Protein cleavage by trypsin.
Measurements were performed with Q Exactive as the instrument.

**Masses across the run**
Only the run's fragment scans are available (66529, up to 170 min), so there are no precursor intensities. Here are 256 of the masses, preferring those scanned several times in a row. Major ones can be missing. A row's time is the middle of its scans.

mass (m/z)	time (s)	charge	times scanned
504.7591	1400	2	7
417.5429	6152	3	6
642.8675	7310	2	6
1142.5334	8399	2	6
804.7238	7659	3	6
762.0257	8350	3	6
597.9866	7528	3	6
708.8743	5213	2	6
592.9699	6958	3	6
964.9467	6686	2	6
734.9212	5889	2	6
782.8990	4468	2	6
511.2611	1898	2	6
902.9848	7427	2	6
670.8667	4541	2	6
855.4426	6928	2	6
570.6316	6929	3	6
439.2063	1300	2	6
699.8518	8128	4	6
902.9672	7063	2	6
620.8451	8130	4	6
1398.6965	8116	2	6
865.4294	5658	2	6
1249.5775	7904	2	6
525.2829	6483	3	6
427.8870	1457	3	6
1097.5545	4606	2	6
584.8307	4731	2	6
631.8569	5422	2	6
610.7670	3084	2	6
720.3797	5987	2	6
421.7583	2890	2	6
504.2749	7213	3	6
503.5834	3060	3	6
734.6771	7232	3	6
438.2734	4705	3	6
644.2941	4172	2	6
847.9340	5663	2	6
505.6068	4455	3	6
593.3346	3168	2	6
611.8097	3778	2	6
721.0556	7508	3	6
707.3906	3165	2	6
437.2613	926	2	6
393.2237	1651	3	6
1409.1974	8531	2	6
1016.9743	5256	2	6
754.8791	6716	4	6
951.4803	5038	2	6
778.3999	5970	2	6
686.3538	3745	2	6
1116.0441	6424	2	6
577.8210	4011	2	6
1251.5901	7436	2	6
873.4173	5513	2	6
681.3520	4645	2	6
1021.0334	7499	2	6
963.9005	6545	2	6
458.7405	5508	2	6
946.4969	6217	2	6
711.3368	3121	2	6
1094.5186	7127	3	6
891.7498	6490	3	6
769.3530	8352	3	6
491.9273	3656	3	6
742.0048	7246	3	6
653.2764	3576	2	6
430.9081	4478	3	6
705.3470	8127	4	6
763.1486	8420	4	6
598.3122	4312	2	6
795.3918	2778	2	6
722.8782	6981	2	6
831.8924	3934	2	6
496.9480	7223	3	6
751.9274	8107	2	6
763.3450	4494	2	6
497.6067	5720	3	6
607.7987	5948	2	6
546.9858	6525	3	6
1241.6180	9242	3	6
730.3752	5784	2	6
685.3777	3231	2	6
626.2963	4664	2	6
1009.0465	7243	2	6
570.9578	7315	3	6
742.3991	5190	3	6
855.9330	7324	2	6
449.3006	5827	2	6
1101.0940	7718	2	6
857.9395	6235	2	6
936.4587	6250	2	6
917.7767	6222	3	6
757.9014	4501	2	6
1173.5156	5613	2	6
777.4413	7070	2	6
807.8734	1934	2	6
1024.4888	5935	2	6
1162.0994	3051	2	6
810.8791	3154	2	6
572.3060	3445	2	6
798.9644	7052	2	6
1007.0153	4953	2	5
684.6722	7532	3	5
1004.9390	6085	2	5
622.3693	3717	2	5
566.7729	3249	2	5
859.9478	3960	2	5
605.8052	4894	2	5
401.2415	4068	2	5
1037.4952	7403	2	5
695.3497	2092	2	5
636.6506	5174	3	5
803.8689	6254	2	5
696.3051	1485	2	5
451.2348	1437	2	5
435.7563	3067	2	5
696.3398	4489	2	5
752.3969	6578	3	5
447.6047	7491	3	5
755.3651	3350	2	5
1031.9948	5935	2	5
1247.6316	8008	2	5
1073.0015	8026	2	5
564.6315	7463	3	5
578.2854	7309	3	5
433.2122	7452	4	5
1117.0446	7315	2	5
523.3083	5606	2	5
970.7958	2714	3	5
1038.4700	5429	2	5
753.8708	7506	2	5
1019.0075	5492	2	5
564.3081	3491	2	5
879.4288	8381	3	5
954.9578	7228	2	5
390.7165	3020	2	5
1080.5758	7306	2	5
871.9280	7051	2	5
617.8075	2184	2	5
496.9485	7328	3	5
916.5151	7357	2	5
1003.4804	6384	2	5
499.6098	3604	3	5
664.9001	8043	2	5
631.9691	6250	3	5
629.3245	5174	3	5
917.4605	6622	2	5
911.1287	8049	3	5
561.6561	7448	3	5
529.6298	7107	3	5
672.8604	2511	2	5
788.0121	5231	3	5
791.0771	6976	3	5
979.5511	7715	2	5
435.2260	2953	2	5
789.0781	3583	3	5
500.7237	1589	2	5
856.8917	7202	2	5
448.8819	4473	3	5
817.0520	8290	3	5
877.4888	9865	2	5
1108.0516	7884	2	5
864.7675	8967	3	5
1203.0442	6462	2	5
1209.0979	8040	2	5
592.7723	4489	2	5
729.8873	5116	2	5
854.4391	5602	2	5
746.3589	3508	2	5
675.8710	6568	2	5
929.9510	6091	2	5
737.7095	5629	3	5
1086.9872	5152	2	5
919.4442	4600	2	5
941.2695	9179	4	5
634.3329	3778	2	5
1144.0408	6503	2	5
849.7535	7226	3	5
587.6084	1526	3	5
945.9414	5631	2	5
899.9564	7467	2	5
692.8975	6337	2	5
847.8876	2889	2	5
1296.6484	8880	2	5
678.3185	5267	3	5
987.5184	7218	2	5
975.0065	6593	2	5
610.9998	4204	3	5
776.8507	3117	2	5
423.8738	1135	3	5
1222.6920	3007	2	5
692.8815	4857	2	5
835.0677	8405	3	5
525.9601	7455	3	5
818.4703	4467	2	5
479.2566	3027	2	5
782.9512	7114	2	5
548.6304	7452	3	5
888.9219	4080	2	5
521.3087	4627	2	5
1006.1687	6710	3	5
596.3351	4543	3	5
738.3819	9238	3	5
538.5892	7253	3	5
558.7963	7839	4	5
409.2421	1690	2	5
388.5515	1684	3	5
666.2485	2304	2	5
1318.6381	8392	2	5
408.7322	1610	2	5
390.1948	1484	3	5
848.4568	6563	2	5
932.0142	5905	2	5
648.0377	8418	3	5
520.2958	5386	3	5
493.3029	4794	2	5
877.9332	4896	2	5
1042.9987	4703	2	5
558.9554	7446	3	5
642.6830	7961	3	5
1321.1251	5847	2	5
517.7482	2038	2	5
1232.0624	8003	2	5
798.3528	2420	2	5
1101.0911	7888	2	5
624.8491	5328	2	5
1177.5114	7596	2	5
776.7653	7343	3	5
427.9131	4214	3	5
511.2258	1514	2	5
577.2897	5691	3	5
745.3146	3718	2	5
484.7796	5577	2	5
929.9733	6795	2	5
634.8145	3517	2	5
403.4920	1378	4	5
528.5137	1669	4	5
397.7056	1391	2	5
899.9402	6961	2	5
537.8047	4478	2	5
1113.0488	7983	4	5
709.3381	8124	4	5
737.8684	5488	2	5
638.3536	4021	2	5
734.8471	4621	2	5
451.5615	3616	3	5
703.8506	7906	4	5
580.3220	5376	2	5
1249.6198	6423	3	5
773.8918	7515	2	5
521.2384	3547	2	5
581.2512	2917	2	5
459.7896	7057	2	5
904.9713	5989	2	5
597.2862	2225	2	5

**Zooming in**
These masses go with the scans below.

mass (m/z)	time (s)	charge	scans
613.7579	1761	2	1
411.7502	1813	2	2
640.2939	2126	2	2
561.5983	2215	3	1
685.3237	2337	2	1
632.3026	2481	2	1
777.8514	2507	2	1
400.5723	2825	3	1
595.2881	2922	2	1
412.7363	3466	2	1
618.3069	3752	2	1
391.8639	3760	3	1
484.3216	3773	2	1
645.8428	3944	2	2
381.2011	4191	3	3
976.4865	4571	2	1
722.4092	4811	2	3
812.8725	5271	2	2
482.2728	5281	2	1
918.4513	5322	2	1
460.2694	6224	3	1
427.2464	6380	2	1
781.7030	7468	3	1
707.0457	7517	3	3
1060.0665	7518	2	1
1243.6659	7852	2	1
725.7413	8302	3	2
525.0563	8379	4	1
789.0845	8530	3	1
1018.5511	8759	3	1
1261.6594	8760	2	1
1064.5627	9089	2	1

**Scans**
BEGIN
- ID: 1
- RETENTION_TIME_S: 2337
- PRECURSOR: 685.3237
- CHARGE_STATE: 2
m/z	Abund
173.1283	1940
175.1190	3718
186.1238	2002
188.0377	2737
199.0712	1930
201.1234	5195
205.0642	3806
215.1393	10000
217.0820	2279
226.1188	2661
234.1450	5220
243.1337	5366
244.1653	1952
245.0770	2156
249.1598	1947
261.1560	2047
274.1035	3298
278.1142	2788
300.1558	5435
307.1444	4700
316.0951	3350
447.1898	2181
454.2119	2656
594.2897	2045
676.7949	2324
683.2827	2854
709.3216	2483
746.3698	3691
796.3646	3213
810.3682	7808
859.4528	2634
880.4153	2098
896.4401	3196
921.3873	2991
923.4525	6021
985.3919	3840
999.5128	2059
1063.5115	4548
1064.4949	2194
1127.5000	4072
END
Explained peaks: a2 215.14 | y2 234.15 | b2 243.13 | b3 300.16 | b4 447.19 | y5 594.29 | y6 709.32 | y7-CH4SO 746.37 | y7 810.37 | y8-CH4SO 859.45 | y8 923.45 | y10-CH4SO 1063.51 | y10 1127.50
Top hit: LEGM(ox)LTDM(ox)NVSK
Posterior probability: 0.99

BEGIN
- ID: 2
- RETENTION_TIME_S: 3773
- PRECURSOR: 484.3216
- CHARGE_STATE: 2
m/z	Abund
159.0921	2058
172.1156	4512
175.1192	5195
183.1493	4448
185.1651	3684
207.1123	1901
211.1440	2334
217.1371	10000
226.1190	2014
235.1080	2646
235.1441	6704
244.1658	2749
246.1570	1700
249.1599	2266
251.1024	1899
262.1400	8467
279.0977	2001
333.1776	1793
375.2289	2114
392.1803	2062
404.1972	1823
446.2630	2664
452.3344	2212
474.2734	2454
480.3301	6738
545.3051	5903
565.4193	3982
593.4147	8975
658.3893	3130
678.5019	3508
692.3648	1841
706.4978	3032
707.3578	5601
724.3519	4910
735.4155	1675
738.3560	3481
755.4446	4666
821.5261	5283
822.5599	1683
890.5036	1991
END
Explained peaks: y1 175.12 | y3 375.23 | a4 452.33 | b4 480.33 | a5 565.42 | b5 593.41
Top hit: RLLPLSIR
Posterior probability: 0.40

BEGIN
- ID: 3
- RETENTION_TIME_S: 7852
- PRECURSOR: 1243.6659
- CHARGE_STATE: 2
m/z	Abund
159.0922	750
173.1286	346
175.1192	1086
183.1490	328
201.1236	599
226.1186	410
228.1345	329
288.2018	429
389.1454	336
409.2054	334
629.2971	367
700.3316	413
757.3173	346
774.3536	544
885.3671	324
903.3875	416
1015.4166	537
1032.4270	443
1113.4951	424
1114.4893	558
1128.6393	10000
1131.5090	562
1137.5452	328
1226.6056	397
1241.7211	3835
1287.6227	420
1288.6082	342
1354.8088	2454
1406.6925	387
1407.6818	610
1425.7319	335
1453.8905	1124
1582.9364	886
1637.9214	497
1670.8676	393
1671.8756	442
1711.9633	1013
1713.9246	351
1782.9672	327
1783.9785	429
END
Explained peaks: Imm-W 159.09 | a2 173.13 | y1 175.12 | b2 201.12 | y2 288.20 | internal WDS 389.15 | b7-H2O 757.32 | y11 1128.64 | y12 1241.72 | y13 1354.81 | y16 1711.96
Top hit: TVWDSDAEEVILPSSTGQLGILR
Posterior probability: 0.90

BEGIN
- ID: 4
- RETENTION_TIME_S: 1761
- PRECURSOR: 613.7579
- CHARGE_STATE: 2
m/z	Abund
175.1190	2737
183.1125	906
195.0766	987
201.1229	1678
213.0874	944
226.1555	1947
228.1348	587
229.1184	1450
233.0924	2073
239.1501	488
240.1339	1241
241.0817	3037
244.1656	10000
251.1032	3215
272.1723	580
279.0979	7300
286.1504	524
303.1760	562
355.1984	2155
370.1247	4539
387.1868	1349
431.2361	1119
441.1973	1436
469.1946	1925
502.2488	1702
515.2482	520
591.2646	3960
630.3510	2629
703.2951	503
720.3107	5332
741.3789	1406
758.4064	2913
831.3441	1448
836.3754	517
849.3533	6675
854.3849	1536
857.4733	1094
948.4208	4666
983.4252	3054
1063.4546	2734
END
Explained peaks: y1 175.12 | internal VE-CO 201.12 | internal VE 229.12 | a2 251.10 | b2 279.10 | y2-NH3 286.15 | y2 303.18 | y3 431.24 | y4 591.26 | y5 720.31 | y6-H2O 831.34 | y6 849.35 | y7 948.42 | y8 1063.45
Top hit: YDVEEC(cam)QQR
Posterior probability: 0.99

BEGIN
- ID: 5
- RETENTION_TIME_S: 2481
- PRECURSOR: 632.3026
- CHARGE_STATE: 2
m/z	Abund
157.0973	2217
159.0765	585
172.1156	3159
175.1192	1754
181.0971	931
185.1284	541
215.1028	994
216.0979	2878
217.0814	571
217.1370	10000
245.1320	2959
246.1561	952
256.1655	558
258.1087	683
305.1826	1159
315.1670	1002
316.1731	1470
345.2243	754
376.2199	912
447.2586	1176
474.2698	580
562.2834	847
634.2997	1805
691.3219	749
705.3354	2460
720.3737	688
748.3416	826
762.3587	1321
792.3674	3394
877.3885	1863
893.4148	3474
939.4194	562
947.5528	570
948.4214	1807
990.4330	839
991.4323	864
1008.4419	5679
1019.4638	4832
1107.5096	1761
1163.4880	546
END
Explained peaks: internal AS 159.08 | internal IA 185.13 | a2 217.14 | b2 245.13 | internal IAA 256.17 | internal AAD 258.11 | y3 305.18 | b3 316.17 | y4 376.22 | y5 447.26 | y6 562.28 | y7 691.32 | y8 762.36 | y9 877.39 | y10 948.42 | y11 1019.46
Top hit: MIAADAEDAASAK
Posterior probability: 0.99

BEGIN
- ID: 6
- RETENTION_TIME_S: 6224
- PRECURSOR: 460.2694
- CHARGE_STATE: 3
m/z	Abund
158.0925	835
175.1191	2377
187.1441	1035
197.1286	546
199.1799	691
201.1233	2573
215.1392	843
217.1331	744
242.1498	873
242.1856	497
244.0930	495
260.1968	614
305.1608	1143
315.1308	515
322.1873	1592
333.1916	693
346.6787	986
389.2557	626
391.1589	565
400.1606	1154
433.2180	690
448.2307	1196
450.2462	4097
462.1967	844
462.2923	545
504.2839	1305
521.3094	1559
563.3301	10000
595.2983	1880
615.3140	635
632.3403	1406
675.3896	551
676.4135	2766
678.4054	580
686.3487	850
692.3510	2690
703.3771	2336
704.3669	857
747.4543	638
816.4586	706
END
Explained peaks: y1-NH3 158.09 | y1 175.12 | internal IQ 242.15 | b2 242.19 | internal DQ 244.09 | y2-NH3 305.16 | internal DQA 315.13 | y2 322.19 | b3 389.26 | internal FDQ 391.16 | y3-NH3 433.22 | y3 450.25 | internal FDQA 462.20 | b4 504.28 | y4 563.33 | b5-NH3 615.31 | b5 632.34 | y5 676.41 | b6-NH3 686.35 | b6 703.38 | y6 747.45 | b7 816.46
Top hit: KLFDQAIIQFR
Posterior probability: 0.99

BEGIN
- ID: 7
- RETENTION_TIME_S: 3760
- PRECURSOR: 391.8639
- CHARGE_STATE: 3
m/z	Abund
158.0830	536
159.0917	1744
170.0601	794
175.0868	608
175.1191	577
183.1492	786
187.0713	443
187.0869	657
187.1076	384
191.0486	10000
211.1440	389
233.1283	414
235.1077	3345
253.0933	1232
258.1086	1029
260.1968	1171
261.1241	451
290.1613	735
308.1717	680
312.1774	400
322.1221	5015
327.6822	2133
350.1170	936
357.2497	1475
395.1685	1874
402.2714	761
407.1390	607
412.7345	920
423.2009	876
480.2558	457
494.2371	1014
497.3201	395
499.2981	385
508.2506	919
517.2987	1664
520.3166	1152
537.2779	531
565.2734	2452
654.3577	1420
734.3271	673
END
Explained peaks: Imm-W 159.09 | internal DAA 258.11 | y2 260.20 | internal GLH 308.17 | a2 322.12 | y6(2+) 327.68 | b2 350.12 | internal HDAA 395.17 | y4 402.27 | b3 407.14 | y8(2+) 412.73 | internal GLHD 423.20 | y5 517.30 | y6 654.36
Top hit: MW(diox)GLHDAAIK
Posterior probability: 0.45
Other possibilities: M(diox)WGLHDAAIK, 0.45

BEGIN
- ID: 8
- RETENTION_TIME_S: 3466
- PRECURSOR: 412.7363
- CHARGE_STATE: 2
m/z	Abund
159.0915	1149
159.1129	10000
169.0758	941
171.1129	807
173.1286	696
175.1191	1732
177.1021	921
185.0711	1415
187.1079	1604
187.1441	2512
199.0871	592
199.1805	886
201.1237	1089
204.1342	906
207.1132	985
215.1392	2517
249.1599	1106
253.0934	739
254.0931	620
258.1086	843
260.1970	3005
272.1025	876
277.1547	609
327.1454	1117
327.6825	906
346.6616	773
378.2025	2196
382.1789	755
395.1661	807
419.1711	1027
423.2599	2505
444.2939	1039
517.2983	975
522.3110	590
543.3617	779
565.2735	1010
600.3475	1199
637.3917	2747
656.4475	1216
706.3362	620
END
Explained peaks: b2 171.11 | y2 260.20 | y6(2+) 327.68 | y5 517.30 | b6 565.27
Top hit: GLHDAAIK
Posterior probability: 0.40

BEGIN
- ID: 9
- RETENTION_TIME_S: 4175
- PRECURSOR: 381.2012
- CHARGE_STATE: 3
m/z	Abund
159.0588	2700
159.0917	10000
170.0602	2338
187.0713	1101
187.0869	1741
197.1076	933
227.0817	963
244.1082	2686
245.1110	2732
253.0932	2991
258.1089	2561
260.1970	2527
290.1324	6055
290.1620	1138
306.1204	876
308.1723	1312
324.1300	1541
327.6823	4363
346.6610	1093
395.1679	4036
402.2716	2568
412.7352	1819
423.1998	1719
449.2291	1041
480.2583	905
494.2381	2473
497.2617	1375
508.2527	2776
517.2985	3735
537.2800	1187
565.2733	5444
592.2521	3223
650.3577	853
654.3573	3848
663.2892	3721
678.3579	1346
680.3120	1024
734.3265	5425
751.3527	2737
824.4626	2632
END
Explained peaks: Imm-W 159.09 | internal DAA 258.11 | y2 260.20 | a2 290.13 | internal GLH 308.17 | internal HDA 324.13 | y6(2+) 327.68 | internal HDAA 395.17 | y4 402.27 | y8(2+) 412.74 | internal GLHD 423.20 | y9-NH3(2+) 497.26 | y5 517.30 | y6 654.36 | y8 824.46
Top hit: MWGLHDAAIK
Posterior probability: 0.99

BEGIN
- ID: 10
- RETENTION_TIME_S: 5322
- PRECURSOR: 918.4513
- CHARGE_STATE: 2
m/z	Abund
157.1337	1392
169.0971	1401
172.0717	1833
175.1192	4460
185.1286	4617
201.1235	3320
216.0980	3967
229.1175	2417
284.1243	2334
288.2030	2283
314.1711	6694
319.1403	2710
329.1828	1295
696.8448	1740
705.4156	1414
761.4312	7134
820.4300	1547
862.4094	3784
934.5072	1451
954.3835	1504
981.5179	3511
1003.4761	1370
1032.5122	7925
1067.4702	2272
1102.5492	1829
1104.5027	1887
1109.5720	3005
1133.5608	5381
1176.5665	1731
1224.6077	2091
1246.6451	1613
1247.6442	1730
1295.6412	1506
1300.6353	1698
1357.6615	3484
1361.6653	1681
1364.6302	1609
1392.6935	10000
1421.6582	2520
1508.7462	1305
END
Explained peaks: y1 175.12 | a2 201.12 | b2 229.12 | y8 820.43 | y10 1032.51 | y11 1133.56 | y12 1246.65 | y12+i 1247.64
Top hit: VETDGSLTPDDAVAFAAR at M+1
Posterior probability: 0.90

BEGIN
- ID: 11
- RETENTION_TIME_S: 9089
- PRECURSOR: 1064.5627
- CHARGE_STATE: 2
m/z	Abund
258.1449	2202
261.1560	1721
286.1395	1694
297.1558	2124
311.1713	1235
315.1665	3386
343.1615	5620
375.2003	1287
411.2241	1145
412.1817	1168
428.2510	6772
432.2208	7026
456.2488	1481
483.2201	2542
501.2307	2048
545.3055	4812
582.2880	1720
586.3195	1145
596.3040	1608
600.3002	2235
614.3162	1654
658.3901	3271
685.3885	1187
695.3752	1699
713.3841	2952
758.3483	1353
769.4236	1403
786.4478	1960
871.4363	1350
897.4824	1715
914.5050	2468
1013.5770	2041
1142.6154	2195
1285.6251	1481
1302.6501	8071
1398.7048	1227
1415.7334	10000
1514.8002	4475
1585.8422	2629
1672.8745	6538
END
Explained peaks: b4-H2O 412.18 | a6 586.32 | b6-H2O 596.30 | b6 614.32 | a7 685.39 | b7-H2O 695.38 | b7 713.38 | y13-NH3 1398.70 | y13 1415.73 | y14 1514.80 | y15 1585.84
Top hit: KDGELAVATVMSVTLSVDHR
Posterior probability: 0.60

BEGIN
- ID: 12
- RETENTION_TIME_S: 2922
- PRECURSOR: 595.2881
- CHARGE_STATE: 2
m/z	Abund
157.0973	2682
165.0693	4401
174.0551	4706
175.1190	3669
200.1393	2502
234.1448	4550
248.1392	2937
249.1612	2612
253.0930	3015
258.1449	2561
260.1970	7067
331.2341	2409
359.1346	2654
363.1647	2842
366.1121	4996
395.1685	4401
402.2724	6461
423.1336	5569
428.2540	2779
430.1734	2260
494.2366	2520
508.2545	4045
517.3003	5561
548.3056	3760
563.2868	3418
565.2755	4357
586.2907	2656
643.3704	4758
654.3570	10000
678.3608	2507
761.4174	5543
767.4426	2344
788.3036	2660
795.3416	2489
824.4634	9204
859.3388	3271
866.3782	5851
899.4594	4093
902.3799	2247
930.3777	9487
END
Compared with scan 9, this peptide measures about 47.98 Da heavier. Recurring here: scan 9's y2, y4, y5, y6 and y8.
Explained peaks: internal HD 253.09 | y2 260.20 | y3 331.23 | b3-CH4SO 359.13 | b2 366.11 | internal HDAA 395.17 | y4 402.27 | b3 423.13 | b7(2+) 430.17 | y5 517.30 | prec-CH4SO(2+) 563.29 | y6 654.36 | y7 767.44 | b6 788.30 | b7-CH4SO 795.34 | y8 824.46 | b7 859.34 | b8-CH4SO 866.38 | a8 902.38 | b8 930.38
Top hit: M(ox)W(diox)GLHDAAIK
Posterior probability: 0.90

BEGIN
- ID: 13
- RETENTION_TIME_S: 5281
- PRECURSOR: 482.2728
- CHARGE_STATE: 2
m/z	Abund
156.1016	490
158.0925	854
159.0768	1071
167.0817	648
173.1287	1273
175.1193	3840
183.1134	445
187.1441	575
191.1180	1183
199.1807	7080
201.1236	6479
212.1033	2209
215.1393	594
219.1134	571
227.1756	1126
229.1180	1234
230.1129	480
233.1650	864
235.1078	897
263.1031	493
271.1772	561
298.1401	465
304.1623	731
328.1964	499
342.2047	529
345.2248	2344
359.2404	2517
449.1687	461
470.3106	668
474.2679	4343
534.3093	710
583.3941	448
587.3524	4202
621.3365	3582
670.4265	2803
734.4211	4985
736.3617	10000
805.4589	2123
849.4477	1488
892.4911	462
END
Explained peaks: y1-NH3 158.09 | b2 159.08 | y1 175.12 | b3-H2O 212.10 | b3 230.11 | y2-NH3 271.18 | y3 359.24 | y4 474.27 | y5 587.35 | y6 734.42 | y7 805.46 | y8 892.49
Top hit: ASAFIDAIR
Posterior probability: 0.99

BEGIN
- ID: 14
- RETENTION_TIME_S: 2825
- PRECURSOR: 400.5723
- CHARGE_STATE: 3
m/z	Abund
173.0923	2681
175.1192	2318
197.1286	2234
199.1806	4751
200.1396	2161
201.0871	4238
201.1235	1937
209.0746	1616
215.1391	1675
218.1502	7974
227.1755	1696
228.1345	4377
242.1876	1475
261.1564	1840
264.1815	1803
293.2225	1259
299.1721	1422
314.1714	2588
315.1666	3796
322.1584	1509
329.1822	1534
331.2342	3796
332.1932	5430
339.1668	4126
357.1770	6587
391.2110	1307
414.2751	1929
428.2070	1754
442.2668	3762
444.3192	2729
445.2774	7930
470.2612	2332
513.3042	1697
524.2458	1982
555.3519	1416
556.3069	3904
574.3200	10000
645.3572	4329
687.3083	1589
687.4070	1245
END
Explained peaks: y1 175.12 | b3 314.17 | internal AEK 329.18 | a4 414.28 | b4 442.27 | b10(2+) 513.30 | b5 555.35
Top hit: IAEKLAEKAAR
Posterior probability: 0.55

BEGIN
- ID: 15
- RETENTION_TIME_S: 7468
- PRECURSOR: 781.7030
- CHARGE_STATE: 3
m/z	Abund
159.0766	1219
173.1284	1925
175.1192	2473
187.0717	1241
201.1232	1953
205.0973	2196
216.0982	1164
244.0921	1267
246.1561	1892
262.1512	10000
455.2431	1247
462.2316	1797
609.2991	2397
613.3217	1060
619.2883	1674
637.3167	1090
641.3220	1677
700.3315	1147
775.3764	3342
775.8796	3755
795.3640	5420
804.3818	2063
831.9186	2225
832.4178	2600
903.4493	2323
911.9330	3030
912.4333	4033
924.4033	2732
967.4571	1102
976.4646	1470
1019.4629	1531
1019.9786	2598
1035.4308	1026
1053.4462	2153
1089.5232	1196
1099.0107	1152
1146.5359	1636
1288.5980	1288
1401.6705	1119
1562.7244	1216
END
Explained peaks: y1 175.12 | b2 205.10 | y2 262.15 | y10(2+) 637.32 | y12(2+) 775.38 | y12(2+)+i 775.88 | y13(2+) 831.92 | y13(2+)+i 832.42 | y14(2+) 911.93 | y14(2+)+i 912.43 | y15-NH3(2+) 967.46
Top hit: FGTSQC(cam)IFEYVYFARPDSR
Posterior probability: 0.90
Apparently also in the isolation window: AFVHWYVGEGM(ox)EEGEFSEAR (3+), giving y2 246.16 | b4 455.24 | y4 462.23 | y5 609.30 | b5 641.32 | y7 795.36 | b6 804.38 | b7 903.45 | y8 924.40 | y9 1053.45 | b9 1089.52 | b10 1146.54

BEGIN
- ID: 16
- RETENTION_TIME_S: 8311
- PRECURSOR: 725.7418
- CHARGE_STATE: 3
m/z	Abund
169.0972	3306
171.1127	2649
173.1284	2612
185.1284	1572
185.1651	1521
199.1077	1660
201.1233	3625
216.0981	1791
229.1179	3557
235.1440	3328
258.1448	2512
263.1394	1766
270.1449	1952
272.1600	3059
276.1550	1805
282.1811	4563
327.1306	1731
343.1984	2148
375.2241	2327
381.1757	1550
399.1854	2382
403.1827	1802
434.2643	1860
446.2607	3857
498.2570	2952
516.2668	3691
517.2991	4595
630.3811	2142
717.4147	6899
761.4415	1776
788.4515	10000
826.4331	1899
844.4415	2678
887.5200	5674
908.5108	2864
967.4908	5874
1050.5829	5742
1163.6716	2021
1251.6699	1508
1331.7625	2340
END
Explained peaks: internal PA 169.10 | internal VA 171.11 | internal AI 185.13 | a2 201.12 | internal SQ 216.10 | b2 229.12 | internal YV-CO 235.14 | y2-H2O 258.14 | internal YV 263.14 | internal ASL 272.16 | y2 276.16 | internal PAI 282.18 | internal ASLA 343.20 | y3 375.22 | b4-H2O 399.19 | internal DSTV 403.18 | y4 446.26 | b5-H2O 498.26 | b5 516.27 | y5 517.30 | y6 630.38 | y7 717.41 | y8 788.45 | b8-H2O 826.43 | b8 844.44 | y9 887.52 | y10 1050.58 | y11 1163.67 | y13 1331.76
Top hit: LDSTVISQPAIYVASLAAVEK
Posterior probability: 0.99

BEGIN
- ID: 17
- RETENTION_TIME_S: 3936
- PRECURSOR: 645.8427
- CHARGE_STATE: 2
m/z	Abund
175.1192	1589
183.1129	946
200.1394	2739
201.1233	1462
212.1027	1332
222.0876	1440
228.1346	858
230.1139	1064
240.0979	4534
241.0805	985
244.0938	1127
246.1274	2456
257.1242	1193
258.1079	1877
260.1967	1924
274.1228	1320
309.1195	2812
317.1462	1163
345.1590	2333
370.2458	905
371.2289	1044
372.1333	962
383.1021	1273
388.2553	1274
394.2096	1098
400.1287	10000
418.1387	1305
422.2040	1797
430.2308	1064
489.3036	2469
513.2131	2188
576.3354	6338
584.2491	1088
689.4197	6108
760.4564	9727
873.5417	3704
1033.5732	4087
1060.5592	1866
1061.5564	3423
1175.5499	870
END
Explained peaks: internal LS-H2O 183.11 | internal LS 201.12 | a2 230.11 | b2-H2O 240.10 | b2-NH3 241.08 | internal C(cam)L-CO 246.13 | b2 258.11 | y2 260.20 | internal C(cam)L 274.12 | internal STQ 317.15 | internal C(cam)LA 345.16 | y3-H2O 370.25 | y3-NH3 371.23 | y3 388.26 | b3-H2O 400.13 | b3 418.14 | internal LSTQ 430.23 | y4 489.30 | b4-H2O 513.21 | y5 576.34 | b5-H2O 584.25 | y6 689.42 | y7 760.46 | y8 873.54 | y9 1033.57
Top hit: EQC(cam)LALSTQLK
Posterior probability: 0.99

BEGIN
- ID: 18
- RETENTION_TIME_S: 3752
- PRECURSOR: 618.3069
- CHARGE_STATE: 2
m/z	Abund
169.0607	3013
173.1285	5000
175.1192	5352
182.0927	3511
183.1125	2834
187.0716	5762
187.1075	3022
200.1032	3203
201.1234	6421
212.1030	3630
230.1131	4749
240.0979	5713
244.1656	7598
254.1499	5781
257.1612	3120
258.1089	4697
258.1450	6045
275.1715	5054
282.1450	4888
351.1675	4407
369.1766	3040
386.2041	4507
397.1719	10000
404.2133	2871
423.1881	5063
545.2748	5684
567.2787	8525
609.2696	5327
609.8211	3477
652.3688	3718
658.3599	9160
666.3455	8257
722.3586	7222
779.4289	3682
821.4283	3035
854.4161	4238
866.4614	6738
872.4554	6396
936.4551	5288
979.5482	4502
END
Explained peaks: b2-H2O 169.06 | b2 187.07 | y2 244.17 | b3-H2O 282.15 | b4-H2O 397.17 | y10-NH3(2+) 545.27 | y5 609.27 | y6-CH4SO 658.36 | y6 722.36 | y7 821.43 | y8-CH4SO 872.46 | y8 936.46
Top hit: EGIDVIM(ox)M(ox)APK
Posterior probability: 0.99

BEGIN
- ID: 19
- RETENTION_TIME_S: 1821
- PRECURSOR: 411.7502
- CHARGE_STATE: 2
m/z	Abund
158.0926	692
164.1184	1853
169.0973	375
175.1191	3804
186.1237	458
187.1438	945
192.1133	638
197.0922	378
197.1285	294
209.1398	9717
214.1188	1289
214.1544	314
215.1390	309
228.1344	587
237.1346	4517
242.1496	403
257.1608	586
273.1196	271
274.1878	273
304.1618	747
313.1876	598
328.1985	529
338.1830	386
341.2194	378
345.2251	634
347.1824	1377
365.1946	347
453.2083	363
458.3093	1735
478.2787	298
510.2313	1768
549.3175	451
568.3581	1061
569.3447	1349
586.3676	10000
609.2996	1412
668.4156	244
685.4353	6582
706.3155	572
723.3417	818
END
Explained peaks: y1-NH3 158.09 | y1 175.12 | a2 209.14 | internal QL-CO 214.15 | internal VQ 228.13 | b2 237.13 | internal QL 242.15 | y2-NH3 257.16 | y2 274.19 | internal QLA 313.19 | y3-NH3 328.20 | internal VQL 341.22 | y3 345.23 | b3-H2O 347.18 | b3 365.19 | y4 458.31 | b4 478.28 | b5 549.32 | y5-NH3 569.34 | y5 586.37 | y6-NH3 668.42 | y6 685.44
Top hit: HVQLAVR
Posterior probability: 0.99

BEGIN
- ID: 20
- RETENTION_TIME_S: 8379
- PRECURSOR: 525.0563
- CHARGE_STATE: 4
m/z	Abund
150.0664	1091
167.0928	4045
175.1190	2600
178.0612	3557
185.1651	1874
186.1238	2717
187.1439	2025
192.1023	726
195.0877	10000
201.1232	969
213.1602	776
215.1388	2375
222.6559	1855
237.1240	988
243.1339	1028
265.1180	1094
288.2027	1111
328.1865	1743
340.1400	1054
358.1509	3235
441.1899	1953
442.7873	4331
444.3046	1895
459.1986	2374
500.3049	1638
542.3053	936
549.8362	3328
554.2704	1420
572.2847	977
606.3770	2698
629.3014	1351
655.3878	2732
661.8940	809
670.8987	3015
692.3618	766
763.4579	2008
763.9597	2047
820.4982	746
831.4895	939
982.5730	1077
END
Explained peaks: a2 167.09 | y1 175.12 | internal GK 186.12 | internal TI-CO 187.14 | b2 195.09 | internal TI 215.14 | y3(2+) 222.66 | internal YT-CO 237.12 | internal EI 243.13 | internal YT 265.12 | y2 288.20 | b3-H2O 340.14 | b3 358.15 | b4-H2O 441.19 | y3 444.30 | b4 459.20 | y4-NH3 542.31 | y9(2+) 549.84 | b5-H2O 554.27 | b5 572.28 | y10(2+) 606.38 | b6 629.30 | y5-NH3 655.39 | y11-H2O(2+) 661.89 | y11(2+) 670.90 | y13(2+) 763.46 | y13(2+)+i 763.96
Top hit: GHYTIGKEIIEIALDRIR
Posterior probability: 0.99

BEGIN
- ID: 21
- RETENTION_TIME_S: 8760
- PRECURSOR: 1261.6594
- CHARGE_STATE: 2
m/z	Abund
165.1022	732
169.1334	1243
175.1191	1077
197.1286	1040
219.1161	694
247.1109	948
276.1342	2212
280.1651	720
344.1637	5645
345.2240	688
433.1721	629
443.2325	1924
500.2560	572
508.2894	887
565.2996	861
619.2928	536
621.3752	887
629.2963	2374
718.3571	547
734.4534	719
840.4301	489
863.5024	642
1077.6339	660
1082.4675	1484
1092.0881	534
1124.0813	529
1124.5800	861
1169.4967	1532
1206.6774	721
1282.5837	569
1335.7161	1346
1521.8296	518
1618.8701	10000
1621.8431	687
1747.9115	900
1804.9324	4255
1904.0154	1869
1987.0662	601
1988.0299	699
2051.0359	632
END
Explained peaks: internal PV-CO 169.13 | y1 175.12 | internal PV 197.13 | internal VM(ox)-CO 219.12 | internal VM(ox) 247.11 | b2 276.13 | internal PVM(ox) 344.16 | y3 345.22 | internal M(ox)VGE 433.17 | internal PVM(ox)V 443.23 | internal PVM(ox)VG 500.26 | y4 508.29 | b5 619.29 | y5 621.38 | internal PVM(ox)VGE 629.30 | b6 718.36 | y6 734.45 | b8-CH4SO 840.43 | y7 863.50 | y9 1077.63 | y20-CH4SO(2+) 1092.09 | y20(2+) 1124.08 | y20(2+)+i 1124.58 | y10 1206.68 | y11 1335.72 | y13 1521.83 | y14 1618.87 | y15 1747.91 | y16 1804.93 | y17 1904.02 | y18 2051.04
Top hit: FQPVM(ox)VGEPSVEETIEILYGLR
Posterior probability: 0.99

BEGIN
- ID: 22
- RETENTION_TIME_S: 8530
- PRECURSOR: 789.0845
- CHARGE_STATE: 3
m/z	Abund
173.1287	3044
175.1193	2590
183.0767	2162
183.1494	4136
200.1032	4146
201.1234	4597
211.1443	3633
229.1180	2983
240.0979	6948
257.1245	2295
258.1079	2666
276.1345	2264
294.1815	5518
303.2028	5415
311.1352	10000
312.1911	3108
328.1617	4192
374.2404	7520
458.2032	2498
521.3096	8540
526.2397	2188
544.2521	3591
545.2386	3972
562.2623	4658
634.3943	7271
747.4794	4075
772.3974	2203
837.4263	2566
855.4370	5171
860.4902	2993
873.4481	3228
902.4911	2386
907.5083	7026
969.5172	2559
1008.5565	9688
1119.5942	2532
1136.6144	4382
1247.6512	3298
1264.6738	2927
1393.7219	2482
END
Explained peaks: internal TV-CO 173.13 | b2-NH3 183.08 | internal PL-CO 183.15 | b2 200.10 | internal TV 201.12 | internal PL 211.14 | internal VE 229.12 | internal EQ-H2O 240.10 | internal QQ 257.12 | internal EQ 258.11 | internal QF 276.13 | internal PLT-H2O 294.18 | y3 303.20 | b3-NH3 311.14 | internal PLT 312.19 | b3 328.16 | y4 374.24 | b4-NH3 458.20 | y5 521.31 | b5-H2O 544.25 | b5-NH3 545.24 | b5 562.26 | y6 634.39 | y7 747.48 | b7 772.40 | b8-H2O 855.44 | b8 873.45 | y16(2+) 902.49 | y8 907.51 | y9 1008.56 | y10-NH3 1119.59 | y10 1136.61 | y11-NH3 1247.65 | y11 1264.67 | y12 1393.72
Top hit: QAQFSPLTVEQQTC(cam)ILFAGVK
Posterior probability: 0.99

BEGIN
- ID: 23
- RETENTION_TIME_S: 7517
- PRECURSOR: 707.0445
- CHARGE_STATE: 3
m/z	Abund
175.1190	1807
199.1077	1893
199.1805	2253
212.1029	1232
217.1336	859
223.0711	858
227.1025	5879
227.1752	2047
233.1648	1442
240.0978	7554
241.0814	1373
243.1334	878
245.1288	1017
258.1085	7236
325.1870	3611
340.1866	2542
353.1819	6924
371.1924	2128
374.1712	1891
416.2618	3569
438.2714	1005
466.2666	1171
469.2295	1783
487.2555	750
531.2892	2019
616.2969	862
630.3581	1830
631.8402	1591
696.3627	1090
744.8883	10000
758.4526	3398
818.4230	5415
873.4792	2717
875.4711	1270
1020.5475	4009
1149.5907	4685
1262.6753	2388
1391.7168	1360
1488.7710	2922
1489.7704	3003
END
Explained peaks: y1 175.12 | internal PE-CO 199.11 | internal II-CO 199.18 | internal FP-CO 217.13 | internal PE 227.10 | internal II 227.18 | b2-H2O 240.10 | b2-NH3 241.08 | internal EI 243.13 | internal FP 245.13 | b2 258.11 | internal PEI 340.19 | b3-H2O 353.18 | b3 371.19 | internal FPE 374.17 | y3 416.26 | b4-H2O 466.27 | internal PEIE 469.23 | internal IFPE 487.26 | y4 531.29 | internal PEIEF 616.30 | y5 630.36 | y10(2+) 631.84 | y11(2+) 696.36 | y12(2+) 744.89 | y6 758.45 | y13(2+) 818.42 | y7 873.48 | y8 1020.55 | y9 1149.59 | y10 1262.68 | y11 1391.72 | y12 1488.77 | b12 1489.77
Top hit: EQIIFPEIEFDKVDQIR
Posterior probability: 0.99

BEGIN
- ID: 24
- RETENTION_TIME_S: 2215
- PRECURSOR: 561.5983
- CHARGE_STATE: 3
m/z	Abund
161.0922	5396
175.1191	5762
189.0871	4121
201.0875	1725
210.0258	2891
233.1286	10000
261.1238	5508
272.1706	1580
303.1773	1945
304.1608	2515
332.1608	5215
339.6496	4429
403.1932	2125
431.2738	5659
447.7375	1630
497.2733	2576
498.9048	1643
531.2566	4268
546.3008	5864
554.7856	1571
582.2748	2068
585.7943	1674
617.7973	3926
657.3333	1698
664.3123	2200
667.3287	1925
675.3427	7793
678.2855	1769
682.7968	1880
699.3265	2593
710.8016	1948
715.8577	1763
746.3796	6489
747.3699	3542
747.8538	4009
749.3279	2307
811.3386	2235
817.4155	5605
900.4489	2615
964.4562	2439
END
Explained peaks: a2 161.09 | b2 189.09 | internal AE 201.09 | internal PY-CO 233.13 | internal PY 261.12 | internal PYA 332.16 | y4 431.27 | y14(3+) 498.90 | internal PYAAQ 531.26 | y5 546.30 | y11(2+) 582.27 | y12-CH4SO(2+) 585.79 | y12(2+) 617.80 | y6-H2O 657.33 | y13-CH4SO(2+) 667.33 | y6 675.34 | y13(2+) 699.33 | y14-CH4SO(2+) 715.86 | y7 746.38 | y14(2+) 747.85 | y8 817.42 | y9-CH4SO 900.45 | y9 964.46
Top hit: STPYAAQM(ox)AAEDAGRK
Posterior probability: 0.99

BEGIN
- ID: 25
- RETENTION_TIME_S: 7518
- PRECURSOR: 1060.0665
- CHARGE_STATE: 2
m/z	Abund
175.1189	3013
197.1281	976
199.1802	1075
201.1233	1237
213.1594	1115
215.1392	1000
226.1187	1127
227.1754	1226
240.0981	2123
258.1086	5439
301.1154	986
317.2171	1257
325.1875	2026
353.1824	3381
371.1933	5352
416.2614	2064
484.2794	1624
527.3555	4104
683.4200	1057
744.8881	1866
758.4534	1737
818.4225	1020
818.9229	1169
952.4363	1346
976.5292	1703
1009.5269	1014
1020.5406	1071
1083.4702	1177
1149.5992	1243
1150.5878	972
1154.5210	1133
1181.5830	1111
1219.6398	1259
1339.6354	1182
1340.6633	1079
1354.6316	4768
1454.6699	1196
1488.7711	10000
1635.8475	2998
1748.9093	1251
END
The same neutral mass as scan 23, at another charge and at about the same time. Recurring here: that scan's y1, y3, y6, y8, y9, y12, y12(2+) and y13(2+).
Explained peaks: y1 175.12 | internal II-CO 199.18 | internal II 227.18 | b2-H2O 240.10 | b2 258.11 | b3-H2O 353.18 | b3 371.19 | y3 416.26 | b4 484.28 | y12(2+) 744.89 | y6 758.45 | y13(2+) 818.42 | y13(2+)+i 818.92 | y8 1020.54 | y9 1149.60 | y12 1488.77 | y13 1635.85 | y14 1748.91
Top hit: EQIIFPEIEFDKVDQIR
Posterior probability: 0.99

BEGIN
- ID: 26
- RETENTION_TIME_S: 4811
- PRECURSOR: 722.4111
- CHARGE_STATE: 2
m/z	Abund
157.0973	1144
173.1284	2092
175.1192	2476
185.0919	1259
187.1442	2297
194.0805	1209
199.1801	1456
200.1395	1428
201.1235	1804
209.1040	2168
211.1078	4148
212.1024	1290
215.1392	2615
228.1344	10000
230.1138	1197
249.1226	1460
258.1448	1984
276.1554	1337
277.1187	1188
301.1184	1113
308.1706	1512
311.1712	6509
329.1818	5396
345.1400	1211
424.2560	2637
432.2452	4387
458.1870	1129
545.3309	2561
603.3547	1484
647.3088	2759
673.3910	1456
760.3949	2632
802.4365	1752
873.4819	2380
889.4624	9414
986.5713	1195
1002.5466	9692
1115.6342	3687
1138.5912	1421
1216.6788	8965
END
Explained peaks: internal GV 157.10 | internal IS-CO 173.13 | internal TI-CO 187.14 | a2 200.14 | internal IS 201.12 | b2-NH3 211.11 | internal QT-H2O 212.10 | internal TI 215.14 | b2 228.13 | internal QT 230.11 | y2-H2O 258.14 | y2 276.16 | b3-H2O 311.17 | b3 329.18 | internal SEQ 345.14 | b4-H2O 424.26 | y4 432.25 | y5 545.33 | y6 673.39 | y7 802.44 | y8 889.46 | y9 1002.55 | y10 1115.63 | y11 1216.68
Top hit: VQTIISEQLGVEK
Posterior probability: 0.99

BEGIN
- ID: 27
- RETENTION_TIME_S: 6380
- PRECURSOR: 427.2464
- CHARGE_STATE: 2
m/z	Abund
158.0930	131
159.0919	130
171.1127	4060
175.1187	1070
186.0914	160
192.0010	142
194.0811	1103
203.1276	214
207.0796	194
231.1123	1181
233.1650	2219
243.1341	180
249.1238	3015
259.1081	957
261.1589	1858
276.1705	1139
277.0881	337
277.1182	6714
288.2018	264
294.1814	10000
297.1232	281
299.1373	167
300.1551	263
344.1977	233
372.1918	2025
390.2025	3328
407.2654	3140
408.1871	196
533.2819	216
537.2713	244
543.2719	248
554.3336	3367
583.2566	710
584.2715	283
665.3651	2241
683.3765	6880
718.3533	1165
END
Explained peaks: b2 171.11 | internal FL-CO 233.17 | internal IE 243.13 | internal EF-CO 249.12 | internal EF-H2O 259.11 | internal FL 261.16 | y2-H2O 276.17 | internal EF 277.12 | y2 294.18 | b3 300.16 | internal IEF-H2O 372.19 | internal IEF 390.20 | y3 407.27 | internal EFLF 537.27 | y4 554.33 | y5-H2O 665.37 | y5 683.38
Top hit: GIEFLFK
Posterior probability: 0.65

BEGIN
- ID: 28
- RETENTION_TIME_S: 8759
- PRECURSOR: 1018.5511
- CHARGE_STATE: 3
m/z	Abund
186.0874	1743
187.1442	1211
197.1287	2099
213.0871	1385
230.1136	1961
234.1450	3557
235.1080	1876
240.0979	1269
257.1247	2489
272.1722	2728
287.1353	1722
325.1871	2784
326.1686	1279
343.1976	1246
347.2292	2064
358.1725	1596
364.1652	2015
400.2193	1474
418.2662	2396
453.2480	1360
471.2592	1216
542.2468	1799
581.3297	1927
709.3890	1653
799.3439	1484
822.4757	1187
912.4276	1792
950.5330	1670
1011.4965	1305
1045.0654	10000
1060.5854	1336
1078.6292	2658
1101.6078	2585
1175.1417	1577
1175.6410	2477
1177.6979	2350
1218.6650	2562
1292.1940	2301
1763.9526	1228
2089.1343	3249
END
Explained peaks: internal QG 186.09 | a2 187.14 | b2-H2O 197.13 | internal PD 213.09 | internal TQ 230.11 | y2 234.15 | internal FS 235.11 | internal QGA 257.12 | internal TQG 287.14 | b3-H2O 325.19 | b3-NH3 326.17 | b3 343.20 | y3 347.23 | internal TQGA 358.17 | b4 400.22 | y4 418.27 | b5-H2O 453.25 | b5 471.26 | internal PDLTD 542.25 | y5 581.33 | y6 709.39 | y7 822.48 | y8 950.53 | y18(2+) 1045.07 | y9 1078.63 | y19(2+) 1101.61 | y20(2+) 1175.14 | y20(2+)+i 1175.64 | y10 1177.70 | y21(2+) 1218.67 | y22(2+) 1292.19 | y15 1763.95 | y18 2089.13
Top hit: LTQGAFSFLPDLTDEQIVKQIQYAISK
Posterior probability: 0.99

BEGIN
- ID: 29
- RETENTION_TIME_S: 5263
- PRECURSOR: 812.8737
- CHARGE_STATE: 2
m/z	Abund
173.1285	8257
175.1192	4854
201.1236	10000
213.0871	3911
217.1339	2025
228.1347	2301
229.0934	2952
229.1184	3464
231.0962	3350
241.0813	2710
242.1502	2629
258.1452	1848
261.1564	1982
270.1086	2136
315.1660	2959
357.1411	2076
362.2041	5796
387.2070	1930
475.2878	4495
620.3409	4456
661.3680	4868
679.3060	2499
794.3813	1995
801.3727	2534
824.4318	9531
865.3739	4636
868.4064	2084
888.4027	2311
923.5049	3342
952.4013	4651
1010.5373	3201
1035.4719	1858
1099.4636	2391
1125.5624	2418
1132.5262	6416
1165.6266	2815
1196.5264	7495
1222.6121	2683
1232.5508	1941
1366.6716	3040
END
Explained peaks: y2-NH3 201.12 | a2 231.10 | b2-H2O 241.08 | internal LGS 258.15 | internal GPD 270.11 | internal SGPD 357.14 | y4 362.20 | y5 475.29 | y6 661.37 | y7 824.43 | y8 923.50 | y9 1010.54 | y10 1125.56 | y11 1222.61 | y13 1366.67
Top hit: EESGPDSVYWLGSAK
Posterior probability: 0.90

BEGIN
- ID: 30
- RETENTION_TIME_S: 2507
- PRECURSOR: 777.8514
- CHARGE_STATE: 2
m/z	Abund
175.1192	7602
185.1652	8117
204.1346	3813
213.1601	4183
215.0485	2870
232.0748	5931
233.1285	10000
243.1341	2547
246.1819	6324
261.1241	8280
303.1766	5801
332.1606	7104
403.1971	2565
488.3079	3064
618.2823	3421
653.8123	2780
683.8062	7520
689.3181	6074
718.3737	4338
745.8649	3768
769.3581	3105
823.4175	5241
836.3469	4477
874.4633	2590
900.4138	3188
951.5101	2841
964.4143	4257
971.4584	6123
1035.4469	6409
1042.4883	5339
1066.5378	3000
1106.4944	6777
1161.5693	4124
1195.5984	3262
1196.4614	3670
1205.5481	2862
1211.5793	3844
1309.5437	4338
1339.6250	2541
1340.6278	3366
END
Against scan 24, this peptide measures about 128.08 Da lighter. Moved by the same mass, divided by the ion's charge: that scan's y7 to 618.28 (y6 here), y8 to 689.32 (y7 here), y14(2+) to 683.81 (y13(2+) here).
Explained peaks: y1 175.12 | y3 303.18 | internal PYA 332.16 | internal PYAA 403.20 | y6 618.28 | y13(2+) 683.81 | y7 689.32 | y8 836.35 | y9-CH4SO 900.41 | y9 964.41 | y10 1035.45 | y11-CH4SO 1042.49 | y11 1106.49 | y12-CH4SO 1205.55
Top hit: STPYAAQM(ox)AAEDAGR
Posterior probability: 0.99

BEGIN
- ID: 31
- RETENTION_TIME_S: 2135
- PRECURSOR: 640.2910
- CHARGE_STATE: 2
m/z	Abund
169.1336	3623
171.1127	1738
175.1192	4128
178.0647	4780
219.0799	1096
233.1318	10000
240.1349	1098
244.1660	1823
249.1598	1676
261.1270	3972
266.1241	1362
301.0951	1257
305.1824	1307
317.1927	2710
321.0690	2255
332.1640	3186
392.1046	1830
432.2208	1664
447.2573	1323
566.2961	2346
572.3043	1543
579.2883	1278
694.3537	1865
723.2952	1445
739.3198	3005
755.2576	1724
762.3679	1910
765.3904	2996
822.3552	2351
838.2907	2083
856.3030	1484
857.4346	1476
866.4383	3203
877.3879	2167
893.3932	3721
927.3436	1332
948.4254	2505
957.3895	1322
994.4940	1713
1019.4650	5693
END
Compared with scan 5, this peptide measures about 15.98 Da heavier. Recurring here: that scan's y3, y5, y8, y9, y10 and y11.
Explained peaks: a2 233.13 | b2 261.13 | y3 305.18 | b3 332.16 | y5 447.26 | y8 762.37 | y9 877.39 | y10 948.43 | y11 1019.47
Top hit: M(ox)IAADAEDAASAK
Posterior probability: 0.90

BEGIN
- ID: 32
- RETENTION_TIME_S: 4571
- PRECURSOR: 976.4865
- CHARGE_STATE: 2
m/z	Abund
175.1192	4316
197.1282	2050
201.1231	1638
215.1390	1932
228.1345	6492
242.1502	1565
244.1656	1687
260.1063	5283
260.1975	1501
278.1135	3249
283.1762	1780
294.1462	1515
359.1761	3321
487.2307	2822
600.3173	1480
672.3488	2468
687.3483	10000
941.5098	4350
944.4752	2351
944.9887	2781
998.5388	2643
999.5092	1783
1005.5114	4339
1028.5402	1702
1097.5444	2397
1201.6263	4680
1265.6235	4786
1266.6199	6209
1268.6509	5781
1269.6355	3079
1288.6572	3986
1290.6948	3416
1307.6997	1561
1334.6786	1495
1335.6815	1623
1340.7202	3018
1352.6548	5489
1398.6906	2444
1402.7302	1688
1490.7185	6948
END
Explained peaks: b3 228.13 | b4 359.18 | b5 487.23 | b6 600.32 | b7 687.35 | y9 1005.51 | y11 1265.62 | y11+i 1266.62 | y12 1352.65
Top hit: AGVMQISPYPTSNTVQMK
Posterior probability: 0.90

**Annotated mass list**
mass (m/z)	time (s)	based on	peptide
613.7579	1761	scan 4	YDVEEC(cam)QQR
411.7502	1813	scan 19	HVQLAVR
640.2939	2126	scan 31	M(ox)IAADAEDAASAK
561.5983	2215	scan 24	STPYAAQM(ox)AAEDAGRK
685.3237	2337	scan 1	LEGM(ox)LTDM(ox)NVSK
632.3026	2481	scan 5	MIAADAEDAASAK
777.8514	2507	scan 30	STPYAAQM(ox)AAEDAGR
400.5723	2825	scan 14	IAEKLAEKAAR (uncertain)
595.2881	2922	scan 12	M(ox)W(diox)GLHDAAIK
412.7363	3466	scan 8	GLHDAAIK (only a guess)
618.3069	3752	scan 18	EGIDVIM(ox)M(ox)APK
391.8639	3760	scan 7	MW(diox)GLHDAAIK (site uncertain)
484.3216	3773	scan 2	RLLPLSIR (only a guess)
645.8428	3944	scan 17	EQC(cam)LALSTQLK
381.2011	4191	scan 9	MWGLHDAAIK
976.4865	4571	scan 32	AGVMQISPYPTSNTVQMK
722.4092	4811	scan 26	VQTIISEQLGVEK
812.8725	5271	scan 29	EESGPDSVYWLGSAK
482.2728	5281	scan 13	ASAFIDAIR
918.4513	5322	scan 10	VETDGSLTPDDAVAFAAR at M+1
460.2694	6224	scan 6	KLFDQAIIQFR
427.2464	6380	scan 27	GIEFLFK (uncertain)
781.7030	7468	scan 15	FGTSQC(cam)IFEYVYFARPDSR
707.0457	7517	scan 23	EQIIFPEIEFDKVDQIR
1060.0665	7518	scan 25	EQIIFPEIEFDKVDQIR
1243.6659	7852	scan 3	TVWDSDAEEVILPSSTGQLGILR
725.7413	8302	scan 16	LDSTVISQPAIYVASLAAVEK
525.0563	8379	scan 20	GHYTIGKEIIEIALDRIR
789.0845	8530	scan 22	QAQFSPLTVEQQTC(cam)ILFAGVK
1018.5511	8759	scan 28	LTQGAFSFLPDLTDEQIVKQIQYAISK
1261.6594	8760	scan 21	FQPVM(ox)VGEPSVEETIEILYGLR
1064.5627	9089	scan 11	KDGELAVATVMSVTLSVDHR (uncertain)